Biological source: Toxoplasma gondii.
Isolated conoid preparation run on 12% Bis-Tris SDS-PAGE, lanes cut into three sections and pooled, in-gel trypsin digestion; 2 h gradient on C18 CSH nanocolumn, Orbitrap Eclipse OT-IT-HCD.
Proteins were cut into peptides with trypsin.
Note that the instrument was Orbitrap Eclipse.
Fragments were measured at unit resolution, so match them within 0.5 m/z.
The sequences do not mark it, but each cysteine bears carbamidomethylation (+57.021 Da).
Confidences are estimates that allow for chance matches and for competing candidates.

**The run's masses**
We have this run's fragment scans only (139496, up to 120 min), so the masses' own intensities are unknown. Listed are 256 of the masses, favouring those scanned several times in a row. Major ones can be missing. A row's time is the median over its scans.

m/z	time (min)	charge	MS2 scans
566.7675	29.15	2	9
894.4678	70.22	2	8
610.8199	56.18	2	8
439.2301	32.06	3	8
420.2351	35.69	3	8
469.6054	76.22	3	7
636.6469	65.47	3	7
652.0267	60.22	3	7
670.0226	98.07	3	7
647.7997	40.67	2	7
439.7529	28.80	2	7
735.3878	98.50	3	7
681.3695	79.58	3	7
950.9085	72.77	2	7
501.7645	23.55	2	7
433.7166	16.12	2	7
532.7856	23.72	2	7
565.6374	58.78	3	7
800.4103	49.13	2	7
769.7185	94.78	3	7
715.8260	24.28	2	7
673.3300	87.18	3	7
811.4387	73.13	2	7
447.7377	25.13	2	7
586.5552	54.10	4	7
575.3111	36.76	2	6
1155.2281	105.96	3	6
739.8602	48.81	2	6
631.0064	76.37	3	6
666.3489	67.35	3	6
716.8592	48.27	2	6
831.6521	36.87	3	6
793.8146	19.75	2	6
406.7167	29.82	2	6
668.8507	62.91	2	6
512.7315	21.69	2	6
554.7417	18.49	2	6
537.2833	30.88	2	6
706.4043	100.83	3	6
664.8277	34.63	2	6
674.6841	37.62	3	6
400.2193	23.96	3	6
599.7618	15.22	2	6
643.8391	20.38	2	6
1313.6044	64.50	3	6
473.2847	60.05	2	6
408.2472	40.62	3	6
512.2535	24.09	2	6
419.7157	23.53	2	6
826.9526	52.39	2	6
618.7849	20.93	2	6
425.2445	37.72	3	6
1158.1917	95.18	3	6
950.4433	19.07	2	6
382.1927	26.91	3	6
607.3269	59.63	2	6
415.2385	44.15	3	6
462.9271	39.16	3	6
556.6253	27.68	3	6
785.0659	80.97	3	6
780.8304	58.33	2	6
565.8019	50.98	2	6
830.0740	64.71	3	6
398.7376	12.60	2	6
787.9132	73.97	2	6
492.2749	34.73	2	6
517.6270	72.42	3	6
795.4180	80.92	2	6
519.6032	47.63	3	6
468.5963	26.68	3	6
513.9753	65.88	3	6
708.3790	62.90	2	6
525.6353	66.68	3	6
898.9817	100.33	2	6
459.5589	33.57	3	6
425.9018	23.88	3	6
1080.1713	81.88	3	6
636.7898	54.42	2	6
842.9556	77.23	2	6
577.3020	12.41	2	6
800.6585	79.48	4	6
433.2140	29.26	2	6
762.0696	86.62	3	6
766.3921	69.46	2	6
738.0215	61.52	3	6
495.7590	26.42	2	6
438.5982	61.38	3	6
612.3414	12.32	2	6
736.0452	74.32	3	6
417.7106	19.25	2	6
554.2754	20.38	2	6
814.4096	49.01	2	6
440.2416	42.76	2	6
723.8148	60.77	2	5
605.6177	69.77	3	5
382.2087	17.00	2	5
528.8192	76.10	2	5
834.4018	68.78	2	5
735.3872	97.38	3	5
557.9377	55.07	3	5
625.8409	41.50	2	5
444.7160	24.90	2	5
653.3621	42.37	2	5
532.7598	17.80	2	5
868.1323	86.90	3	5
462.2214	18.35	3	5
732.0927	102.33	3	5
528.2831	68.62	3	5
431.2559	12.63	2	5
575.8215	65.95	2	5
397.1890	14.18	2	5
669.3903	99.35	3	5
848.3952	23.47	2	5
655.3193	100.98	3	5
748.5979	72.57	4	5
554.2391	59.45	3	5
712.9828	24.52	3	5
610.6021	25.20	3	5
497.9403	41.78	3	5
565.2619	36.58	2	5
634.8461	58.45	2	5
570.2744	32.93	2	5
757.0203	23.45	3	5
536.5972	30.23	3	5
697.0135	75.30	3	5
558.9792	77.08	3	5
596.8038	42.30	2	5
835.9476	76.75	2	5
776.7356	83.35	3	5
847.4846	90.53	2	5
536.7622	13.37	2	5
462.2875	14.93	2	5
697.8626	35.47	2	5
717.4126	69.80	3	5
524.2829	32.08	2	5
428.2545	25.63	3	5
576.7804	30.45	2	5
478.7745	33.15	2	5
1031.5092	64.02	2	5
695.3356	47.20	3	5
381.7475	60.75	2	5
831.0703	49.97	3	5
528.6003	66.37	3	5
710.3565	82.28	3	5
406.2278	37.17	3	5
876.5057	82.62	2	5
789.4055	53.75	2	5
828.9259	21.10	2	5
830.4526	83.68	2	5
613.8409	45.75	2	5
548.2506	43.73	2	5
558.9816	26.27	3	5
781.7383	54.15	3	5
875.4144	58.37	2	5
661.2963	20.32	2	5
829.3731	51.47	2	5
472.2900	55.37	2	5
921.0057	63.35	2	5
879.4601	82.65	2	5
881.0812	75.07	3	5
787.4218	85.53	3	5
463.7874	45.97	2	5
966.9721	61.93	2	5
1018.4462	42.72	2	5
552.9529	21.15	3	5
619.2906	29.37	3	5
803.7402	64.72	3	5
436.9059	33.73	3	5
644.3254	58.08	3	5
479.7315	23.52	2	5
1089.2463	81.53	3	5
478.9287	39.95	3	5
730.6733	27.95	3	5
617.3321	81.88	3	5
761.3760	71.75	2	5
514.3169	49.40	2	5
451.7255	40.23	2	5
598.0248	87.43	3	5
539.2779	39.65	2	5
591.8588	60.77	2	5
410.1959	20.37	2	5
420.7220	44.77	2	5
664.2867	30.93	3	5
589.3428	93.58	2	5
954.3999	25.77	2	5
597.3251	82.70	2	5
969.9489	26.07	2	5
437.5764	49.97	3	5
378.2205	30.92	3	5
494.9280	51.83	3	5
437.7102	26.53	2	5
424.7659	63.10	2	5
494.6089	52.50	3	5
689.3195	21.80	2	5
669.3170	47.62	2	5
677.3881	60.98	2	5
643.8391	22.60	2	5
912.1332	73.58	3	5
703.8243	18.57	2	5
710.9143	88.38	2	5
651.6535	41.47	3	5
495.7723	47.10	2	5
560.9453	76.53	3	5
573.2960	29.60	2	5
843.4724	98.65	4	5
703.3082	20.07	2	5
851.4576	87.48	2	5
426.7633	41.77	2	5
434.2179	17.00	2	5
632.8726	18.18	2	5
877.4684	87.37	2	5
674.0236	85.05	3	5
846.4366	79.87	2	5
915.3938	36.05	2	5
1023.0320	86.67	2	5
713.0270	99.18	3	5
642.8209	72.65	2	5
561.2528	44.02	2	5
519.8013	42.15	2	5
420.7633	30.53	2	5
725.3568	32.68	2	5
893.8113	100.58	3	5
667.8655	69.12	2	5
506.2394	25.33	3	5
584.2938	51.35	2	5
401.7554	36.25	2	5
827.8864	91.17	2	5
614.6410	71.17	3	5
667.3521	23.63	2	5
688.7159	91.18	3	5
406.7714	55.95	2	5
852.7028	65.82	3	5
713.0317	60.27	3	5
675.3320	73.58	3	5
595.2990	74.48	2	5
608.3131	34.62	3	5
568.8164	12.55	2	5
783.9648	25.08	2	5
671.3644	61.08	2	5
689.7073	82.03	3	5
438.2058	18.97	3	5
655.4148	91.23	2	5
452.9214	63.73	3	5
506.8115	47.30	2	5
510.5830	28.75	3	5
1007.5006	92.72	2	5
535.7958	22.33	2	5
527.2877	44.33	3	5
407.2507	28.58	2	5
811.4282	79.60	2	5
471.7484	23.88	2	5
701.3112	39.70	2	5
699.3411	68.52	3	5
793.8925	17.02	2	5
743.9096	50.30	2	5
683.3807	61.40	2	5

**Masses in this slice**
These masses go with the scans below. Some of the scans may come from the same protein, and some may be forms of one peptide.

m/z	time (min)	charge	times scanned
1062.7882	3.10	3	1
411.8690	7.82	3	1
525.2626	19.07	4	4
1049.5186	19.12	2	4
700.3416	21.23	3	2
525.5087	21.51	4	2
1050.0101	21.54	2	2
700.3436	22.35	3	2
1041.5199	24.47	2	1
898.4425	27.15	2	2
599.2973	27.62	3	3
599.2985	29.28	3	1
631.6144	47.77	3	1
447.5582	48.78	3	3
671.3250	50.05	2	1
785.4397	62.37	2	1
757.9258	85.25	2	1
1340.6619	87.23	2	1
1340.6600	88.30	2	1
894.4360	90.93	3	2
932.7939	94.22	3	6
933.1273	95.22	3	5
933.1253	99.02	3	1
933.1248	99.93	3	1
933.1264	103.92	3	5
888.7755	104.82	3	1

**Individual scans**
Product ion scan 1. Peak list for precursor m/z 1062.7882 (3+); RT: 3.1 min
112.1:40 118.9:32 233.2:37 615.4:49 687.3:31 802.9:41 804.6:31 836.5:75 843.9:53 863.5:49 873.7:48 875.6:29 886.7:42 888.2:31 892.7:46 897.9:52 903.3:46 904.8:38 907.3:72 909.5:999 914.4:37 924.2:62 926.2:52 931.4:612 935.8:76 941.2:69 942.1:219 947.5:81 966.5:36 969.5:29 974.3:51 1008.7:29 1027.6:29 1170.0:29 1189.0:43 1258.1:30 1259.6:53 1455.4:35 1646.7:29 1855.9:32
Hits: no confident match

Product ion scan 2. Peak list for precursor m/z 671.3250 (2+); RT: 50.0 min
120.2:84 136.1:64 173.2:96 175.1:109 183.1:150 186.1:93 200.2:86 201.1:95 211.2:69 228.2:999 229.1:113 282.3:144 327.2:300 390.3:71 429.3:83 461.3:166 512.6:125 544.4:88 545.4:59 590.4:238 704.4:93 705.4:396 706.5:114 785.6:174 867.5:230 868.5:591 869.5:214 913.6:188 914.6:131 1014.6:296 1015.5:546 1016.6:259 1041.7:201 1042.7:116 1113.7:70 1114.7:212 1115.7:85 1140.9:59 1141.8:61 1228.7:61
Hits:
* INVFYN(deam)EATGGR | 0.98
From: Tubulin beta chain (P10878)
Fragment matches:
ion	m/z
y1 +R	175.1
y4 +TGG	390.3
y5 +A	461.3
y6 +E	590.4
y7 +N(deam)	705.4
y8 +Y	868.5
y9 +F	1015.5
y10 +V	1114.7
y11 +N	1228.7
b2 +IN	228.2
b3 +V	327.2
b2-17	211.2
a2	200.2
imm(F)	120.2
imm(Y)	136.1
y7 isotope	706.5
y8 isotope	869.5
y9 isotope	1016.6
y10 isotope	1115.7

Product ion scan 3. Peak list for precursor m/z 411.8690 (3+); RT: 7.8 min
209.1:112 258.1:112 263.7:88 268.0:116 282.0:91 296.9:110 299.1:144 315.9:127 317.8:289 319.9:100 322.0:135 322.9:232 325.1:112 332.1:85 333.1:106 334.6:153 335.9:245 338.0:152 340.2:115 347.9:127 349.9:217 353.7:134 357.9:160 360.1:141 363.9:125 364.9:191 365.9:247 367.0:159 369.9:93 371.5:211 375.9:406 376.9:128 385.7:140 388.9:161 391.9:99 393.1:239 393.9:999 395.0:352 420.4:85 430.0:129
Hits: none found

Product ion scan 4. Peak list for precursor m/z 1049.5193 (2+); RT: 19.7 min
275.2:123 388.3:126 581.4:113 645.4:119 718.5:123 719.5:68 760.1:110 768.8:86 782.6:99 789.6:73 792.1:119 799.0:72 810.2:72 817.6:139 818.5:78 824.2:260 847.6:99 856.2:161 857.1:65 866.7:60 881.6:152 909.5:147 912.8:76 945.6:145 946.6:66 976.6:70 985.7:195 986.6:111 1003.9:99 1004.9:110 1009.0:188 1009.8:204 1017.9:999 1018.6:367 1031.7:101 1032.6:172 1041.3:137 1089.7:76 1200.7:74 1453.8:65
Hits:
* M(ox)REIVHVQGGQCGNQIGAK | 0.99
From: Tubulin beta chain (P10878)
Fragment matches:
ion	m/z
y3 +GAK	275.2
y4 +I	388.3
y8	847.6
y10 +GQ	1032.6
y11 +G	1089.7
y14 +HVQ	1453.8
b5	645.4
b6 +H	782.6
b7 +V	881.6
b8 +Q	1009.8
b14(2+)	792.1
b15(2+) +Q	856.2
b16(2+) +I	912.8
y12-17	1200.7

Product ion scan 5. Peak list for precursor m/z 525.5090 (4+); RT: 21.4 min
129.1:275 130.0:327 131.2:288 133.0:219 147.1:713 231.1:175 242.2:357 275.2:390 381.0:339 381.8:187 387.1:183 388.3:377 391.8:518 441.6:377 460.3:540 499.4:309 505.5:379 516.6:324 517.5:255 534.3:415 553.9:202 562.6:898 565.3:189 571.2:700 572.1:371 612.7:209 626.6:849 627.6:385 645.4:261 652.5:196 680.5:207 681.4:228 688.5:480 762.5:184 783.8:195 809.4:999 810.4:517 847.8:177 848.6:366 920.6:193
Against scan 4, the neutral mass is about 0.98 Da heavier. Recurring here: scan 4's b5, y3 and y4.
Hits:
* M(ox)REIVHVQGGQCGN(deam)QIGAK | 0.75
* M(ox)REIVHVQGGQCGNQ(deam)IGAK | 0.15
* M(ox)REIVHVQ(deam)GGQCGNQIGAK | 0.05
From: Tubulin beta chain (P10878)
Fragment matches, taking the likeliest candidate:
ion	m/z
y1 +K	147.1
y3 +GA	275.2
y4 +I	388.3
y7 +GN(deam)Q	688.5
y8 +C	848.6
b5	645.4
b6(2+) +H	391.8
b8(2+) +VQ	505.5
b9(2+) +G	534.3
b10(2+) +G	562.6
b11(2+) +Q	626.6
b14-18(2+) or b14-17(2+)	783.8

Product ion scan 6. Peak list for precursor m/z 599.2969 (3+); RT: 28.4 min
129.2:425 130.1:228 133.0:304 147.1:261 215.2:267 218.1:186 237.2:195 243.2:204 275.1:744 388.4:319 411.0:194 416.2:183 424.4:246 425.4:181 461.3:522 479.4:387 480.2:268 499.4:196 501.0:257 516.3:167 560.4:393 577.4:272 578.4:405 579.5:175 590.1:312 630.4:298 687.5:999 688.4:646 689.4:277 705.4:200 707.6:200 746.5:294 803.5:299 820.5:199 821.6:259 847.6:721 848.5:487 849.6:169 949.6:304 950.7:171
Relative to scan 4, the neutral mass is about 302.16 Da lighter. The peaks in common include scan 4's y3, y4 and y8. Moved by the same mass: that scan's b8 to 707.6 (b6 here).
Hits:
* EIVHVQ(deam)GGQCGNQIGAK | 0.70
* EIVHVQGGQ(deam)CGNQIGAK | 0.25
From: Tubulin beta chain (P10878)
Fragment matches, taking the likeliest candidate:
ion	m/z
y1 +K	147.1
y2 +A	218.1
y3 +G	275.1
y4 +I	388.4
y5 +Q	516.3
y6 +N	630.4
y7 +G	687.5
y8 +C	847.6
y8(2+)	424.4
b2 +EI	243.2
b4 +VH	479.4
b5 +V	578.4
b6 +Q(deam)	707.6
b8 +GG	821.6
b9 +Q	949.6
y1-18	129.2
y5-17	499.4
b7-18	746.5
b8-18	803.5
a2	215.2
b5 isotope	579.5
y8 isotope	848.5
b9 isotope	950.7

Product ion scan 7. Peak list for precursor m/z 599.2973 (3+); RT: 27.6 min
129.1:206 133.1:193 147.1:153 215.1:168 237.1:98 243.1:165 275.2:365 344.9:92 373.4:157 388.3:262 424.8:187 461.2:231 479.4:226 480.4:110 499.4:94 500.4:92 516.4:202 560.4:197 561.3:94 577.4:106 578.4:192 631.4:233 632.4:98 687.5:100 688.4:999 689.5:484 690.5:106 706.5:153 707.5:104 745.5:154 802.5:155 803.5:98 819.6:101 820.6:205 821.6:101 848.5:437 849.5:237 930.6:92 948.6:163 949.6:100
Hits:
* EIVHVQGGQCGN(deam)QIGAK | 0.95
From: Tubulin beta chain (P10878)
Fragment matches:
ion	m/z
y1 +K	147.1
y3 +GA	275.2
y4 +I	388.3
y5 +Q	516.4
y6 +N(deam)	631.4
y7 +G	688.4
y8 +C	848.5
y8(2+)	424.8
b2 +EI	243.1
b4 +VH	479.4
b5 +V	578.4
b6 +Q	706.5
b8 +GG	820.6
b9 +Q	948.6
y5-17	499.4
b4-18	461.2
b5-18	560.4
b7-18	745.5
b8-18	802.5
a2	215.1
y7(2+) or b6-18(2+)	344.9
b5-18 isotope	561.3
y6 isotope	632.4
y7 isotope	689.5
b8-18 isotope	803.5
b8 isotope	821.6
y8 isotope	849.5
b9 isotope	949.6

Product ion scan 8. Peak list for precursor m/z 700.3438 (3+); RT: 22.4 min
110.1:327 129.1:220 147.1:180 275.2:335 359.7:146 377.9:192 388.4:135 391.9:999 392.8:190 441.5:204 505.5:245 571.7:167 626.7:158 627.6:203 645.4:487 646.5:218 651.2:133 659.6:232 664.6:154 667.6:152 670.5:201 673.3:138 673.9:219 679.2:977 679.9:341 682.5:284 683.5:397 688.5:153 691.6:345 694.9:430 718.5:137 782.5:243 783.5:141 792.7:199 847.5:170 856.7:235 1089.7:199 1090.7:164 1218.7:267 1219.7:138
Hits:
* M(ox)REIVHVQGGQ(deam)CGNQIGAK | 0.35
* M(ox)REIVHVQ(deam)GGQCGNQIGAK | 0.30
* M(ox)REIVHVQGGQCGN(deam)QIGAK | 0.25
* M(ox)REIVHVQGGQCGNQ(deam)IGAK | 0.05
From: Tubulin beta chain (P10878)
Fragment matches, taking the likeliest candidate:
ion	m/z
y1 +K	147.1
y3 +GA	275.2
y4 +I	388.4
y8	847.5
y12	1218.7
y13(2+) +V	659.6
b5	645.4
b6 +H	782.5
b6(2+)	391.9
b7(2+) +V	441.5
b8(2+) +Q	505.5
b14(2+)	792.7
b15(2+) +Q	856.7
b15(3+)	571.7
y1-18	129.1
y7-17	670.5
imm(H)	110.1
b5 isotope	646.5
b6 isotope	783.5
y12 isotope	1219.7

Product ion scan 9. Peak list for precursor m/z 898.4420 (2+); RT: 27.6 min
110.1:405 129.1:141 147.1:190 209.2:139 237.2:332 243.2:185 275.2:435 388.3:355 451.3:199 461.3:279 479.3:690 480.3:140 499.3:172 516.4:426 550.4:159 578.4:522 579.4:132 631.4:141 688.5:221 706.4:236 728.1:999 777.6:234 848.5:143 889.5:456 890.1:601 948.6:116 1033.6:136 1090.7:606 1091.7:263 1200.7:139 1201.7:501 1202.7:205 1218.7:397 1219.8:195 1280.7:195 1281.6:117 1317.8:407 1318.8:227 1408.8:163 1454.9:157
Same neutral mass as scan 7, at another charge and at about the same time. Shared peaks include that scan's b6, b9, y1, y3, y4, y5, y6 and y8.
Hits:
* EIVHVQGGQCGN(deam)QIGAK | 0.98
From: Tubulin beta chain (P10878)
Fragment matches:
ion	m/z
y1 +K	147.1
y3 +GA	275.2
y4 +I	388.3
y5 +Q	516.4
y6 +N(deam)	631.4
y8 +CG	848.5
y10 +GQ	1033.6
y11 +G	1090.7
y12 +Q	1218.7
y13 +V	1317.8
y14 +H	1454.9
y14(2+)	728.1
y15(2+) +V	777.6
b2 +EI	243.2
b4 +VH	479.3
b5 +V	578.4
b6 +Q	706.4
b9 +GGQ	948.6
b12 +CGN(deam)	1280.7
b13 +Q	1408.8
y5-17	499.3
y12-18	1200.7
b4-18	461.3
a4	451.3
a5	550.4
y7 or b6-18	688.5
precursor-18(2+)	889.5
imm(H)	110.1
b4 isotope	480.3
b5 isotope	579.4
y11 isotope	1091.7
y12 isotope	1219.8
b12 isotope	1281.6
y13 isotope	1318.8

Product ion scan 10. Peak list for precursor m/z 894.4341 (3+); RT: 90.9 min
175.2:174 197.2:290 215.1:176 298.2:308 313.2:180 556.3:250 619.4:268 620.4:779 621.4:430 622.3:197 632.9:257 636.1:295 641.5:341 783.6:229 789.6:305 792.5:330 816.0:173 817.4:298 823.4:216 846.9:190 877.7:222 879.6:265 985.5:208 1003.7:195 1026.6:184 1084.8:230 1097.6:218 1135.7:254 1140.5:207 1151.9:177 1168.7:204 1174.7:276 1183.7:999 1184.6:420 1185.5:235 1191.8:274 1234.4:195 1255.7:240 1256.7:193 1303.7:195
Hits:
* LTTPTYGDLN(deam)HLVSAAM(ox)SGVTCSLR | 0.75
From: a variant or close relative of Tubulin beta chain (P10878), if the peptide is right
Fragment matches:
ion	m/z
y1 +R	175.2
y7	792.5
y8 +S	879.6
y9 +M(ox)	1026.6
y10 +A	1097.6
y11 +A	1168.7
y12 +S	1255.7
y20(2+)	1084.8
y22(2+) +PT	1183.7
y22(3+)	789.6
y23(2+) +T	1234.4
y23(3+)	823.4
y22-18(2+)	1174.7
b2-18	197.2
b3-18	298.2
y5-17 or y12-18(2+)	619.4
y12 isotope	1256.7

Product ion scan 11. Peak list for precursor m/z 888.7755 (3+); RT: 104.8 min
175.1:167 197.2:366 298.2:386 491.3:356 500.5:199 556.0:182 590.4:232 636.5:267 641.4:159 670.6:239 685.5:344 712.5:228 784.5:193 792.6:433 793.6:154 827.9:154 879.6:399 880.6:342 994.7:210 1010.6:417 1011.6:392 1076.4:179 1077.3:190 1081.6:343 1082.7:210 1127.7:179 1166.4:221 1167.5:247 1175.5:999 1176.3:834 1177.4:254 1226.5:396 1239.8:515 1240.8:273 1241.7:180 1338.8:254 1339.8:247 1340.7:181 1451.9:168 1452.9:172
Hits:
* LTTPTYGDLNHLVSAAMSGVTCSLR | 0.99
From: a variant or close relative of Tubulin beta chain (P10878)
Fragment matches:
ion	m/z
y1 +R	175.1
y5	636.5
y8 +SGV	879.6
y9 +M	1010.6
y10 +A	1081.6
y12 +SA	1239.8
y13 +V	1338.8
y14 +L	1451.9
y19(2+)	994.7
y20(2+) +Y	1076.4
y22(2+) +PT	1175.5
b16(2+)	827.9
y22-18(2+)	1166.4
b2-18	197.2
b3-18	298.2
y7 or b15(2+)	792.6
y10 isotope	1082.7
y12 isotope	1240.8
y13 isotope	1339.8
y14 isotope	1452.9

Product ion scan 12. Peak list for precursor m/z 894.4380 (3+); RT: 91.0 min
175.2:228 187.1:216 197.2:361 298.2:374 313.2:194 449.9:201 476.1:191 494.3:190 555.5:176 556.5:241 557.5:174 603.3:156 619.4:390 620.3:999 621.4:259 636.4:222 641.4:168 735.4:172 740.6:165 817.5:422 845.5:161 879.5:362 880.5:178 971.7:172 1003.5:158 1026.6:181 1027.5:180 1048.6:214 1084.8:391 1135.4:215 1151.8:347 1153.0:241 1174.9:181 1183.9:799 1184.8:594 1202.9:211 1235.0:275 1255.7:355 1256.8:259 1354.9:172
Relative to scan 11, this peptide measures about 16.99 Da heavier. Recurring here: that scan's y1, y5 and y8. Shifted by that mass, divided by the ion's charge: scan 11's y20(2+) to 1084.8, y22(2+) to 1183.9.
Hits:
* LTTPTYGDLN(deam)HLVSAAM(ox)SGVTCSLR | 0.75
From: a variant or close relative of Tubulin beta chain (P10878), if the peptide is right
Fragment matches:
ion	m/z
y1 +R	175.2
y5	636.4
y6 +V	735.4
y8 +SG	879.5
y9 +M(ox)	1026.6
y12 +SAA	1255.7
y13 +V	1354.9
y20(2+)	1084.8
y21(2+) +T	1135.4
y22(2+) +P	1183.9
b2-18	197.2
b3-18	298.2
a2	187.1
y12-18(2+) or y5-17	619.4
y8 isotope	880.5
y12 isotope	1256.8

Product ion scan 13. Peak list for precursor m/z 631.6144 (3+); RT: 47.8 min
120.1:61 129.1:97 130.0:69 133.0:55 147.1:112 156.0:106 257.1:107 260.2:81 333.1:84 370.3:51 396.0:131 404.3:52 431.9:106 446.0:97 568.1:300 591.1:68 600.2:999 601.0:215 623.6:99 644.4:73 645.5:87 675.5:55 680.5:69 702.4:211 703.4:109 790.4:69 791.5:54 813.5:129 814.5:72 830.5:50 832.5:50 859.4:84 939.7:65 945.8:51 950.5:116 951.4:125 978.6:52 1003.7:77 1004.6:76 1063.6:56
Hits:
* KEAEGCDCLQGFQITH | 0.99
From: Tubulin beta chain (P10878)
Fragment matches:
ion	m/z
y1 +H	156.0
y2 +T	257.1
y2(2+)	129.1
y3 +I	370.3
y5 +FQ	645.5
y6 +G	702.4
y7 +Q	830.5
b6	675.5
b7 +D	790.4
b7(2+)	396.0
b8 +C	950.5
b9 +L	1063.6
y7-17	813.5
imm(F)	120.1
y6 isotope	703.4
y7-17 isotope	814.5

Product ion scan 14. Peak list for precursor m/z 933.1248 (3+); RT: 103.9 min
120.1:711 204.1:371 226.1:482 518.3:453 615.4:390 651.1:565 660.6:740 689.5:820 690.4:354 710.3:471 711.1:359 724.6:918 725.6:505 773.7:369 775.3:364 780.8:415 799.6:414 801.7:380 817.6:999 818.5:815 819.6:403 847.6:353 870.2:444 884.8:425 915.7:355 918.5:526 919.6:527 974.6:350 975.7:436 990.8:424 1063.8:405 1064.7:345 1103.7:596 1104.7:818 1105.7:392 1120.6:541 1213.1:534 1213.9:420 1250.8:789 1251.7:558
Hits:
* AGPFGQLFRPDNFVFGQTGAGN(deam)NWAK | 0.55
* AGPFGQLFRPDN(deam)FVFGQTGAGNNWAK | 0.20
* AGPFGQLFRPDNFVFGQ(deam)TGAGNNWAK | 0.10
* AGPFGQLFRPDNFVFGQTGAGNNWAK isolated at M+1 | 0.05
From: Tubulin beta chain (P10878)
Fragment matches, taking the likeliest candidate:
ion	m/z
y4	518.3
y6 +GN(deam)	690.4
y9 +TGA	919.6
y11 +GQ	1104.7
y12 +F	1251.7
y20(2+)	1120.6
y22(2+) +GQ	1213.1
b3 +AGP	226.1
b9	974.6
b12(2+) +PDN	651.1
b13(2+) +F	724.6
b15(2+) +VF	847.6
y5-18	615.4
y8 or b8	818.5
y18(2+) or b18(2+)	990.8
imm(F)	120.1
y11 isotope	1105.7

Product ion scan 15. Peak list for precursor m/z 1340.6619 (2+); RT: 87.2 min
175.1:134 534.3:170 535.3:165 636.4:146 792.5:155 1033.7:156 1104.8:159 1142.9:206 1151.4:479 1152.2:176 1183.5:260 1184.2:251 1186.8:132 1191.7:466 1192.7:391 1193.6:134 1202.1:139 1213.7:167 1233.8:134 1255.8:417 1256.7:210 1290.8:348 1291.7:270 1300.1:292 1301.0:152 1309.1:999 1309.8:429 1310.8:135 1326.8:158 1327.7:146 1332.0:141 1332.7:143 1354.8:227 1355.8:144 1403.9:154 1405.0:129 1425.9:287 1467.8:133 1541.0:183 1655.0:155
Against scan 11, the neutral mass is about 16.00 Da heavier. Recurring here: scan 11's y5. Moved by the same mass, divided by the ion's charge: scan 11's y12 to 1255.8, y13 to 1354.8, y14 to 1467.8, y22(2+) to 1183.5.
Hits:
* LTTPTYGDLNHLVSAAM(ox)SGVTCSLR | 0.90
From: a variant or close relative of Tubulin beta chain (P10878)
Fragment matches:
ion	m/z
y4	535.3
y5 +T	636.4
y7 +GV	792.5
y12	1255.8
y13 +V	1354.8
y14 +L	1467.8
y22(2+)	1183.5
y23(2+) +T	1233.8
b11	1213.7
b12 +L	1326.8
b13 +V	1425.9
b16 +SAA	1655.0
b12-17	1309.8
precursor-18(2+)	1332.0
y12 isotope	1256.7
b12-17 isotope	1310.8
b12 isotope	1327.7
y13 isotope	1355.8

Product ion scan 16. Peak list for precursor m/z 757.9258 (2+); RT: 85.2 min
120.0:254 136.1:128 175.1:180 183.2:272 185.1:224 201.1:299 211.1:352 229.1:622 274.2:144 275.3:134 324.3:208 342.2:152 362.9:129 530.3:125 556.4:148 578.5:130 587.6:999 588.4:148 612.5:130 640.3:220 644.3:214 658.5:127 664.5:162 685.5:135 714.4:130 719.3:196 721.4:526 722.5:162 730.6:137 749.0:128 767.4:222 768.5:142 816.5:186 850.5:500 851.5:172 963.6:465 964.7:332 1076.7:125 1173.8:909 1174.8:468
Hits:
* DLLPLIEGTTVSTR | 0.99
From: ATP-dependent hsl protease ATP-binding subunit hslU, putative (TGME49_289780, S8GHP0)
Fragment matches:
ion	m/z
y1 +R	175.1
y6	664.5
y7 +G	721.4
y8 +E	850.5
y9 +I	963.6
y10 +L	1076.7
y11 +P	1173.8
y11(2+)	587.6
b2 +DL	229.1
b3 +L	342.2
y11-18(2+)	578.5
b2-18	211.1
b3-18	324.3
a2	201.1
precursor-18(2+)	749.0
y7 isotope	722.5
y9 isotope	964.7
y11 isotope	1174.8

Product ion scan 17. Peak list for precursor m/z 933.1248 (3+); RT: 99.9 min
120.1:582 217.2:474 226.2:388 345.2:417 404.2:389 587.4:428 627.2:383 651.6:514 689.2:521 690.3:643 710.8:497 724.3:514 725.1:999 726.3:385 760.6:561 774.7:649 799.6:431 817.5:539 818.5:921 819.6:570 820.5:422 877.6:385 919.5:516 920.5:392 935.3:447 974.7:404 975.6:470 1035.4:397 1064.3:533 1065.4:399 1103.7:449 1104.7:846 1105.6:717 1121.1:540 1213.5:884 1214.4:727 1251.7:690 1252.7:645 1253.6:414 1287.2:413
Hits:
* AGPFGQLFRPDNFVFGQTGAGNN(deam)WAK | 0.65
* AGPFGQLFRPDNFVFGQTGAGN(deam)NWAK | 0.15
From: Tubulin beta chain (P10878), if the peptide is right
Fragment matches, taking the likeliest candidate:
ion	m/z
y3 +WAK	404.2
y6 +GNN(deam)	690.3
y9 +TGA	919.5
y11 +GQ	1104.7
y12 +F	1251.7
y19(2+)	1064.3
y22(2+) +GQL	1213.5
b3 +AGP	226.2
b9	974.7
b13(2+)	724.3
y8 or b8	818.5
imm(F)	120.1
y11 isotope	1105.6
y12 isotope	1252.7

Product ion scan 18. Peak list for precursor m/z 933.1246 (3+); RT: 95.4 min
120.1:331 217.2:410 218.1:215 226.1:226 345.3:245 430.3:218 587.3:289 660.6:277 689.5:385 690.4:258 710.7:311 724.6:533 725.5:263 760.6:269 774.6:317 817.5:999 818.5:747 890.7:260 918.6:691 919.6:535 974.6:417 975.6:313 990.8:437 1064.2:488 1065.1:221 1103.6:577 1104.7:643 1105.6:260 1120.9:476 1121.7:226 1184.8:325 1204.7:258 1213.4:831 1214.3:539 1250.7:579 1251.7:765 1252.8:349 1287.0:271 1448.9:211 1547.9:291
Hits:
* AGPFGQLFRPDN(deam)FVFGQTGAGNNWAK | 0.85
From: Tubulin beta chain (P10878)
Fragment matches:
ion	m/z
y6	689.5
y7 +A	760.6
y8 +G	817.5
y9 +T	918.6
y11 +GQ	1103.6
y12 +F	1250.7
y18(2+)	990.8
y19(2+) +F	1064.2
y20(2+) +L	1120.9
y21(2+) +Q	1184.8
y22(2+) +G	1213.4
y23(2+) +F	1287.0
y24(3+) +P	890.7
b3 +AGP	226.1
b5 +FG	430.3
b9	974.6
b13	1448.9
b14 +V	1547.9
b14(2+)	774.6
a4 or y6(2+)	345.3
imm(F)	120.1
b9 isotope	975.6

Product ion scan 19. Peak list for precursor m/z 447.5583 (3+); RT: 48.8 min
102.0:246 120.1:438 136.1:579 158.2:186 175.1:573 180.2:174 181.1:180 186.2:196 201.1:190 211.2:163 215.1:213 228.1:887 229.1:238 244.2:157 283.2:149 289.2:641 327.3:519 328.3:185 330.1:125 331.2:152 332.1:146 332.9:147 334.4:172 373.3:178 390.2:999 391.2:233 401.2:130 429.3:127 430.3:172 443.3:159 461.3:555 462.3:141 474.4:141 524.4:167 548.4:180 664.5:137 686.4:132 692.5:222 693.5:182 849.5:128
Relative to scan 2, this peptide measures about 0.98 Da lighter. Recurring here: that scan's b2, b3, y1, y4 and y5.
Hits:
* INVFYNEATGGR | 0.99
From: Tubulin beta chain (P10878)
Fragment matches:
ion	m/z
y1 +R	175.1
y3 +GG	289.2
y4 +T	390.2
y5 +A	461.3
b2 +IN	228.1
b3 +V	327.3
b4 +F	474.4
y2-17	215.1
y5-18	443.3
y8-18	849.5
y10-18(2+)	548.4
b2-17	211.2
imm(F)	120.1
imm(Y)	136.1
y4 isotope	391.2
y5 isotope	462.3

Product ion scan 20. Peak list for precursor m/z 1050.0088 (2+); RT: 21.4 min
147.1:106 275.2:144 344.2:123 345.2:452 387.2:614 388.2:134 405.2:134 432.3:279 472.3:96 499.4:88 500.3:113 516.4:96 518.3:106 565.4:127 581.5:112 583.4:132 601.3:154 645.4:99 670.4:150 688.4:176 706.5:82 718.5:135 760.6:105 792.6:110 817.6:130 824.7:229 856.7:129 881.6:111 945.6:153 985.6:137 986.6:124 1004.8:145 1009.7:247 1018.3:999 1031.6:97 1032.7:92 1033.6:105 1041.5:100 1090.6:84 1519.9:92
Against scan 4, this peptide measures about 0.98 Da heavier. The peaks in common include scan 4's b5, b7, b8, b14(2+), b15(2+) and y3.
Hits:
* M(ox)REIVHVQGGQCGN(deam)QIGAK | 0.95
From: Tubulin beta chain (P10878)
Fragment matches:
ion	m/z
y1 +K	147.1
y3 +GA	275.2
y5 +QI	516.4
y7 +GN(deam)	688.4
y10 +GQC	1033.6
y11 +G	1090.6
b5	645.4
b7 +HV	881.6
b8 +Q	1009.7
b12(2+)	706.5
b14(2+) +GN(deam)	792.6
b15(2+) +Q	856.7
y5-17	499.4
y7-18	670.4
a3	405.2
a4	518.3

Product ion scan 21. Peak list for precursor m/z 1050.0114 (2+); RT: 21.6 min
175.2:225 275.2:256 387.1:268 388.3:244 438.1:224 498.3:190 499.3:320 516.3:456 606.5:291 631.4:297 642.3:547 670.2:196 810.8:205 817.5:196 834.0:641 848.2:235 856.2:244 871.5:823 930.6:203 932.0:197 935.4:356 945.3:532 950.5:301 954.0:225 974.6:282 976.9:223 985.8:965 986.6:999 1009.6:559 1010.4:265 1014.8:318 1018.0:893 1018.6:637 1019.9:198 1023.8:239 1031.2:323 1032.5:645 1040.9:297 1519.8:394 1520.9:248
Same precursor as scan 20 and at about the same time. The peaks in common include that scan's b8, y3 and y5.
Hits:
* M(ox)REIVHVQGGQCGN(deam)QIGAK | 0.75
From: Tubulin beta chain (P10878), if the peptide is right
Fragment matches:
ion	m/z
y3 +GAK	275.2
y5 +QI	516.3
y6 +N(deam)	631.4
y8 +CG	848.2
y16(2+)	834.0
b8	1009.6
y5-18	498.3
y18(2+) or b18(2+)	976.9
precursor-18(2+)	1040.9

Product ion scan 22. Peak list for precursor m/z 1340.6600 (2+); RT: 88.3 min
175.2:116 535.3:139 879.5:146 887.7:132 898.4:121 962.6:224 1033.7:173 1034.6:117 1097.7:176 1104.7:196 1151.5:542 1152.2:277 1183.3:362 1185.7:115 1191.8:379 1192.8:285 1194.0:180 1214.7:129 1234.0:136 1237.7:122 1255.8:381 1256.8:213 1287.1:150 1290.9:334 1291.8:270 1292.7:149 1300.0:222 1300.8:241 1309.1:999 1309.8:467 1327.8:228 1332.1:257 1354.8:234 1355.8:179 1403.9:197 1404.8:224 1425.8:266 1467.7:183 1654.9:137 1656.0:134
Same precursor as scan 15. Recurring here: that scan's b13, b16, y4, y12, y13, y14, y22(2+) and y23(2+).
Hits:
* LTTPTYGDLNHLVSAAM(ox)SGVTCSLR | 0.90
From: a variant or close relative of Tubulin beta chain (P10878)
Fragment matches:
ion	m/z
y1 +R	175.2
y4 +CSL	535.3
y8	879.5
y10 +AM(ox)	1097.7
y12 +SA	1255.8
y13 +V	1354.8
y14 +L	1467.7
y22(2+)	1183.3
y23(2+) +T	1234.0
b9	962.6
b13	1425.8
b16 +SAA	1654.9
y12-18	1237.7
b12-17	1309.8
a11	1185.7
precursor-18(2+)	1332.1
y12 isotope	1256.8
y13 isotope	1355.8
b16 isotope	1656.0

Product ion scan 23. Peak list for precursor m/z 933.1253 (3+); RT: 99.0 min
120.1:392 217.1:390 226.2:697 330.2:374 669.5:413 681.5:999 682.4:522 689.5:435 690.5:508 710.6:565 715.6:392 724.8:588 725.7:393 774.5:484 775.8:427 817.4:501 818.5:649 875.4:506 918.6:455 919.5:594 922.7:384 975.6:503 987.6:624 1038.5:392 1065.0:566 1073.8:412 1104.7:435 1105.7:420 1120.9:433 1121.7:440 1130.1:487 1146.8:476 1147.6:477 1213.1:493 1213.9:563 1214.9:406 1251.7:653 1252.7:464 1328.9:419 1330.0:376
Hits:
* AGPFGQLFRPDNFVFGQTGAGNN(deam)WAK | 0.10
* AGPFGQLFRPDNFVFGQTGAGN(deam)NWAK | 0.10
* AGPFGQLFRPDNFVFGQ(deam)TGAGNNWAK | 0.05
* AGPFGQLFRPDN(deam)FVFGQTGAGNNWAK | 0.05
From: Tubulin beta chain (P10878), if the peptide is right
Fragment matches, taking the likeliest candidate:
ion	m/z
y6	690.5
y9 +TGA	919.5
y11 +GQ	1104.7
y12 +F	1251.7
y20(2+)	1120.9
y22(2+) +GQ	1213.1
b3 +AGP	226.2
b13(2+)	724.8
y8 or b8	818.5
imm(F)	120.1
y12 isotope	1252.7

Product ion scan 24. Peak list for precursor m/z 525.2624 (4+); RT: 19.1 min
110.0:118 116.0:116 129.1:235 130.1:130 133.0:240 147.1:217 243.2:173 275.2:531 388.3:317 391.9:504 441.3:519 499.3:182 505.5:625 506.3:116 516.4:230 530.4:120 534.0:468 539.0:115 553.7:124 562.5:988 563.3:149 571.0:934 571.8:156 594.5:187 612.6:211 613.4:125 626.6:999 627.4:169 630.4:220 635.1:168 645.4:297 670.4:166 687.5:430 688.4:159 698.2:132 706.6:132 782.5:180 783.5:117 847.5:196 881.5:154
The same neutral mass as scan 4, in a different charge state. Shared peaks include scan 4's b5, b6, b7, y3, y4 and y8.
Hits:
* M(ox)REIVHVQGGQCGNQIGAK | 0.99
From: Tubulin beta chain (P10878)
Fragment matches:
ion	m/z
y1 +K	147.1
y3 +GA	275.2
y4 +I	388.3
y5 +Q	516.4
y6 +N	630.4
y7 +G	687.5
y8 +C	847.5
b5	645.4
b6 +H	782.5
b6(2+)	391.9
b7 +V	881.5
b7(2+)	441.3
b8(2+) +Q	505.5
b9(2+) +G	534.0
b10(2+) +G	562.5
b11(2+) +Q	626.6
b12(2+) +C	706.6
b15(3+) +GNQ	571.0
y5-17	499.3
y7-17	670.4
y7 isotope	688.4
b6 isotope	783.5

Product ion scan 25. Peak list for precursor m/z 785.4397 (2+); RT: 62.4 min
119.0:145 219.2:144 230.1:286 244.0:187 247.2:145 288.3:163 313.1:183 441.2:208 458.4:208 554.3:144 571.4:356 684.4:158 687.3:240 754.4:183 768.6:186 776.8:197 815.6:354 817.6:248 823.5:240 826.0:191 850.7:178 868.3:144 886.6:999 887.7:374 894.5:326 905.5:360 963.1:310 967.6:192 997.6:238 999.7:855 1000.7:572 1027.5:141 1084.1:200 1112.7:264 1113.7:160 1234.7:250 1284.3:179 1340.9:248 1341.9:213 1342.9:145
Hits:
* TQNNLLAQNTALLR | 0.99
From: ATP-dependent hsl protease ATP-binding subunit hslU, putative (TGME49_289780, S8GHP0)
Fragment matches:
ion	m/z
y2 +LR	288.3
y6	687.3
y7 +Q	815.6
y8 +A	886.6
y9 +L	999.7
y10 +L	1112.7
y12 +NN	1340.9
b2 +TQ	230.1
b4 +NN	458.4
b5 +L	571.4
b6 +L	684.4
b9 +AQN	997.6
b4-17	441.2
b5-17	554.3
precursor-18(2+)	776.8
y8 isotope	887.7
y9 isotope	1000.7
y10 isotope	1113.7
y12 isotope	1341.9

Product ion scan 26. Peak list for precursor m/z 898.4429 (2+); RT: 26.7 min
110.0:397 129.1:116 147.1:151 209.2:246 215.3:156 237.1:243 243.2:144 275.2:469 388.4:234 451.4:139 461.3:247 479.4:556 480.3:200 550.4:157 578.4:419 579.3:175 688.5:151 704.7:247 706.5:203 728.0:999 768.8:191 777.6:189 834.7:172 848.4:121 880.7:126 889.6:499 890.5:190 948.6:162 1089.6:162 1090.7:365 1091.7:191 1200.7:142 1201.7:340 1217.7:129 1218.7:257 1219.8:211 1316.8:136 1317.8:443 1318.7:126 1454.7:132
The same neutral mass as scan 7, in a different charge state. Recurring here: that scan's b4, b5, b6, b9, y1, y3, y4 and y8.
Hits:
* EIVHVQGGQCGN(deam)QIGAK | 0.50
* EIVHVQGGQCGNQ(deam)IGAK | 0.40
From: Tubulin beta chain (P10878)
Fragment matches, taking the likeliest candidate:
ion	m/z
y1 +K	147.1
y3 +GA	275.2
y4 +I	388.4
y8	848.4
y11 +GGQ	1090.7
y12 +Q	1218.7
y13 +V	1317.8
y14 +H	1454.7
y14(2+)	728.0
y15(2+) +V	777.6
b2 +EI	243.2
b4 +VH	479.4
b5 +V	578.4
b6 +Q	706.5
b9 +GGQ	948.6
y1-18	129.1
y12-18	1200.7
b4-18	461.3
a2	215.3
a4	451.4
a5	550.4
y7 or b6-18	688.5
precursor-18(2+)	889.6
imm(H)	110.0
b4 isotope	480.3
b5 isotope	579.3
y11 isotope	1091.7
y12 isotope	1219.8
y13 isotope	1318.7

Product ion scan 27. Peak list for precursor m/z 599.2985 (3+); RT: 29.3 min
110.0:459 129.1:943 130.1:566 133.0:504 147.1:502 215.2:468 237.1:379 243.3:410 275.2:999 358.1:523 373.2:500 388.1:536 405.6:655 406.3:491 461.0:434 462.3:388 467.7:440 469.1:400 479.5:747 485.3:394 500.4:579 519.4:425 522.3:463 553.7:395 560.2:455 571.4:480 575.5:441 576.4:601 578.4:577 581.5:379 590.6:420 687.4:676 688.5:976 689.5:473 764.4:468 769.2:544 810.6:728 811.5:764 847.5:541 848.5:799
Hits:
* EIVHVQ(deam)GGQCGNQIGAK | 0.30
* EIVHVQGGQCGN(deam)QIGAK | 0.25
* EIVHVQGGQ(deam)CGNQIGAK | 0.25
* EIVHVQGGQCGNQ(deam)IGAK | 0.10
From: Tubulin beta chain (P10878)
Fragment matches, taking the likeliest candidate:
ion	m/z
y1 +K	147.1
y3 +GA	275.2
y7	687.4
y8 +C	847.5
b5	578.4
b7 +Q(deam)G	764.4
y1-18	129.1
a2	215.2
imm(H)	110.0

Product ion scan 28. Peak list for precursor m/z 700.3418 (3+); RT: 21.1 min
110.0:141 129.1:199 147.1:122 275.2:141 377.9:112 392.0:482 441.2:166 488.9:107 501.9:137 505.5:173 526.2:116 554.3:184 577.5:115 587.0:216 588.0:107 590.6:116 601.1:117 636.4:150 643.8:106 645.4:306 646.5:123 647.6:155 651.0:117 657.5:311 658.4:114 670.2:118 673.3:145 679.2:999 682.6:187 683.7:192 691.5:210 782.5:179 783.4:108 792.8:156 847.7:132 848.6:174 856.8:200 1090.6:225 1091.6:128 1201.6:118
Same neutral mass as scan 20, at another charge and at about the same time. Recurring here: that scan's b5, b14(2+), b15(2+), y1, y3 and y11.
Hits:
* M(ox)REIVHVQGGQCGN(deam)QIGAK | 0.60
* M(ox)REIVHVQGGQ(deam)CGNQIGAK | 0.20
* M(ox)REIVHVQGGQCGNQ(deam)IGAK | 0.15
From: Tubulin beta chain (P10878)
Fragment matches, taking the likeliest candidate:
ion	m/z
y1 +K	147.1
y3 +GA	275.2
y8	848.6
y9(2+) +Q	488.9
y11 +GG	1090.6
b5	645.4
b6 +H	782.5
b6(2+)	392.0
b7(2+) +V	441.2
b8(2+) +Q	505.5
b14(2+)	792.8
b15(2+) +Q	856.8
y1-18	129.1
b15-18(2+)	847.7
imm(H)	110.0
b5 isotope	646.5
b6 isotope	783.4
y11 isotope	1091.6

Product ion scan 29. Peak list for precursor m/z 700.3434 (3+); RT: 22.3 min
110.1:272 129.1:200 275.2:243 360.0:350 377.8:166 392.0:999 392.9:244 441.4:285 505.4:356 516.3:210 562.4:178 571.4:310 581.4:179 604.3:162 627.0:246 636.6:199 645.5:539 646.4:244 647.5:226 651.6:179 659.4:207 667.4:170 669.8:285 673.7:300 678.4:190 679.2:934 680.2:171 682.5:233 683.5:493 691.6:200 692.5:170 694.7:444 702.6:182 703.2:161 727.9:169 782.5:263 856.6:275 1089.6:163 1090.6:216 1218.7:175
Same neutral mass as scan 20, at another charge. The peaks in common include that scan's b5, b15(2+), y3, y5 and y11.
Hits:
* M(ox)REIVHVQGGQCGN(deam)QIGAK | 0.55
* M(ox)REIVHVQGGQ(deam)CGNQIGAK | 0.25
* M(ox)REIVHVQ(deam)GGQCGNQIGAK | 0.05
From: Tubulin beta chain (P10878)
Fragment matches, taking the likeliest candidate:
ion	m/z
y3 +GAK	275.2
y5 +QI	516.3
y11	1090.6
y12 +Q	1218.7
y13(2+) +V	659.4
y14(2+) +H	727.9
b5	645.5
b6 +H	782.5
b6(2+)	392.0
b7(2+) +V	441.4
b8(2+) +Q	505.4
b10(2+) +GG	562.4
b15(2+)	856.6
b15(3+)	571.4
precursor-18(3+)	694.7
imm(H)	110.1
b5 isotope	646.4

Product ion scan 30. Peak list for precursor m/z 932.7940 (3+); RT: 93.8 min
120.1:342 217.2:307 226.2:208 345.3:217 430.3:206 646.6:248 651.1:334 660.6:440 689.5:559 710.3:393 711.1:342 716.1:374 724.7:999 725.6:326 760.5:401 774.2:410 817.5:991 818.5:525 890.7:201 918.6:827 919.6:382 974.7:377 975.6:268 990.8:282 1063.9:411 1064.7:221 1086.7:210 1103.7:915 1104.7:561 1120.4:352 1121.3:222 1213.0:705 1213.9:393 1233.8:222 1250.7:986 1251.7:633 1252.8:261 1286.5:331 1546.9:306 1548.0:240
Relative to scan 18, this peptide measures about 0.99 Da lighter. The peaks in common include scan 18's y8, y9, y11, y12, y19(2+), y20(2+), y22(2+) and y23(2+).
Hits:
* AGPFGQLFRPDNFVFGQTGAGNNWAK | 0.99
From: Tubulin beta chain (P10878)
Fragment matches:
ion	m/z
y6	689.5
y7 +A	760.5
y8 +G	817.5
y9 +T	918.6
y11 +GQ	1103.7
y12 +F	1250.7
y18(3+)	660.6
y19(2+) +F	1063.9
y20(2+) +L	1120.4
y22(2+) +GQ	1213.0
y23(2+) +F	1286.5
b3 +AGP	226.2
b5 +FG	430.3
b9	974.7
b12(2+) +PDN	651.1
b13(2+) +F	724.7
b14 +V	1546.9
b14(2+)	774.2
b18(2+)	990.8
y11-17	1086.7
y12-17	1233.8
a4 or y6(2+)	345.3
imm(F)	120.1
y9 isotope	919.6
b9 isotope	975.6
y11 isotope	1104.7
y12 isotope	1251.7
b14 isotope	1548.0

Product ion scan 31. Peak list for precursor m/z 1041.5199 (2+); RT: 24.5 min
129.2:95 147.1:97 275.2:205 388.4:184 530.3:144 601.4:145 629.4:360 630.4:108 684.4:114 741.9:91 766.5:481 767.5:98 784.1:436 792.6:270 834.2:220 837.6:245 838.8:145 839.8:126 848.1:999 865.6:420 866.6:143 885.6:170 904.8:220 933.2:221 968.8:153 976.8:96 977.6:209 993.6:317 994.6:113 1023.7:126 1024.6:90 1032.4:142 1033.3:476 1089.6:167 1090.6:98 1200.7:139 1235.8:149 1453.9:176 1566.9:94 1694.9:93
Compared with scan 24, the neutral mass is about 16.00 Da lighter. Shared peaks include that scan's y1, y3, y4 and y6. Shifted by that mass: that scan's b5 to 629.4, b6 to 766.5, b7 to 865.6.
Hits:
* MREIVHVQGGQCGNQIGAK | 0.99
From: Tubulin beta chain (P10878)
Fragment matches:
ion	m/z
y1 +K	147.1
y3 +GA	275.2
y4 +I	388.4
y6 +NQ	630.4
y11	1089.6
y14 +HVQ	1453.9
b4	530.3
b5 +V	629.4
b6 +H	766.5
b7 +V	865.6
b8 +Q	993.6
b11 +GGQ	1235.8
b14 +CGN	1566.9
b14(2+)	784.1
b15 +Q	1694.9
b15(2+)	848.1
b16(2+) +I	904.8
b17(2+) +G	933.2
b18(2+) +A	968.8
y1-18	129.2
y12-17	1200.7
a5	601.4
a7	837.6
b6 isotope	767.5
b7 isotope	866.6
b8 isotope	994.6

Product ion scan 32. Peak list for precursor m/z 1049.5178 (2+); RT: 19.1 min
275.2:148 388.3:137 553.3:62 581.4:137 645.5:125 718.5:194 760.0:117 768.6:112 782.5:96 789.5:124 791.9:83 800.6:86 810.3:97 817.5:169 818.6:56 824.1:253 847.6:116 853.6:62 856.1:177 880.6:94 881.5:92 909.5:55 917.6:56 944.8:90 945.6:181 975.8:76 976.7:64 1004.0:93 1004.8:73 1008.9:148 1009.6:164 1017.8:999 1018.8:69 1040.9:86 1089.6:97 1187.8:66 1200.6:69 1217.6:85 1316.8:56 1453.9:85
The same neutral mass as scan 24, in a different charge state and at about the same time. Shared peaks include scan 24's b5, b6, b7, y3, y4 and y8.
Hits:
* M(ox)REIVHVQGGQCGNQIGAK | 0.99
From: Tubulin beta chain (P10878)
Fragment matches:
ion	m/z
y3 +GAK	275.2
y4 +I	388.3
y8	847.6
y11 +GGQ	1089.6
y12 +Q	1217.6
y13 +V	1316.8
y14 +H	1453.9
b5	645.5
b6 +H	782.5
b7 +V	881.5
b8 +Q	1009.6
b14(2+)	791.9
b15(2+) +Q	856.1
y12-17	1200.6
b10-18(2+)	553.3
a7	853.6
precursor-18(2+)	1040.9

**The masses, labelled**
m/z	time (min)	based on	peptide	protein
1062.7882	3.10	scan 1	not assigned	-
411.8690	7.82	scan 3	not assigned	-
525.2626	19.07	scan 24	M(ox)REIVHVQGGQCGNQIGAK	Tubulin beta chain (P10878)
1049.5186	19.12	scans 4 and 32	M(ox)REIVHVQGGQCGNQIGAK	Tubulin beta chain (P10878)
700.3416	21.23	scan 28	M(ox)REIVHVQGGQCGN(deam)QIGAK (site uncertain)	Tubulin beta chain (P10878)
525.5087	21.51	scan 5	M(ox)REIVHVQGGQCGN(deam)QIGAK (site uncertain)	Tubulin beta chain (P10878)
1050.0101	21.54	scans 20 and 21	M(ox)REIVHVQGGQCGN(deam)QIGAK	Tubulin beta chain (P10878)
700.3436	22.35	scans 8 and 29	M(ox)REIVHVQGGQCGN(deam)QIGAK (site uncertain)	Tubulin beta chain (P10878)
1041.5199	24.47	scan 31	MREIVHVQGGQCGNQIGAK	Tubulin beta chain (P10878)
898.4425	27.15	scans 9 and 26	EIVHVQGGQCGN(deam)QIGAK	Tubulin beta chain (P10878)
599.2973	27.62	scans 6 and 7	EIVHVQGGQCGN(deam)QIGAK	Tubulin beta chain (P10878)
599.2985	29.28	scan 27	EIVHVQ(deam)GGQCGNQIGAK (site uncertain)	Tubulin beta chain (P10878)
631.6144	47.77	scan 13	KEAEGCDCLQGFQITH	Tubulin beta chain (P10878)
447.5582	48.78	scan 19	INVFYNEATGGR	Tubulin beta chain (P10878)
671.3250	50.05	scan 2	INVFYN(deam)EATGGR	Tubulin beta chain (P10878)
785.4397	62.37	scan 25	TQNNLLAQNTALLR	ATP-dependent hsl protease ATP-binding subunit hslU, putative (S8GHP0)
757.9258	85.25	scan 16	DLLPLIEGTTVSTR	ATP-dependent hsl protease ATP-binding subunit hslU, putative (S8GHP0)
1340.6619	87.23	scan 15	LTTPTYGDLNHLVSAAM(ox)SGVTCSLR	a variant or close relative of Tubulin beta chain (P10878)
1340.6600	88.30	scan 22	LTTPTYGDLNHLVSAAM(ox)SGVTCSLR	a variant or close relative of Tubulin beta chain (P10878)
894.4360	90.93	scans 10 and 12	LTTPTYGDLN(deam)HLVSAAM(ox)SGVTCSLR (uncertain)	a variant or close relative of Tubulin beta chain (P10878), if the peptide is right
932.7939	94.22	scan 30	AGPFGQLFRPDNFVFGQTGAGNNWAK	Tubulin beta chain (P10878)
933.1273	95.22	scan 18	AGPFGQLFRPDN(deam)FVFGQTGAGNNWAK	Tubulin beta chain (P10878)
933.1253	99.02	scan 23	AGPFGQLFRPDNFVFGQTGAGNN(deam)WAK (only a guess)	Tubulin beta chain (P10878), if the peptide is right
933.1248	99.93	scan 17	AGPFGQLFRPDNFVFGQTGAGNN(deam)WAK (uncertain)	Tubulin beta chain (P10878), if the peptide is right
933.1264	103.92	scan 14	AGPFGQLFRPDNFVFGQTGAGN(deam)NWAK (modification uncertain)	Tubulin beta chain (P10878)
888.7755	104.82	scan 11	LTTPTYGDLNHLVSAAMSGVTCSLR	a variant or close relative of Tubulin beta chain (P10878)

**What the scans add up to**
- Scans 2, 4, 5, 6, 7, 8, 9, 11, 13, 14, 15, 18, 19, 20, 22, 24, 26, 27, 28, 29, 30, 31 and 32: 6 peptides of Tubulin beta chain (P10878) or of its close relatives. Scans 10, 12, 17, 21 and 23 may belong here too.
- Scans 16 and 25: 2 peptides of ATP-dependent hsl protease ATP-binding subunit hslU, putative (TGME49_289780, S8GHP0). These scans cover residues 773-786 and 840-853 of its 937 residues.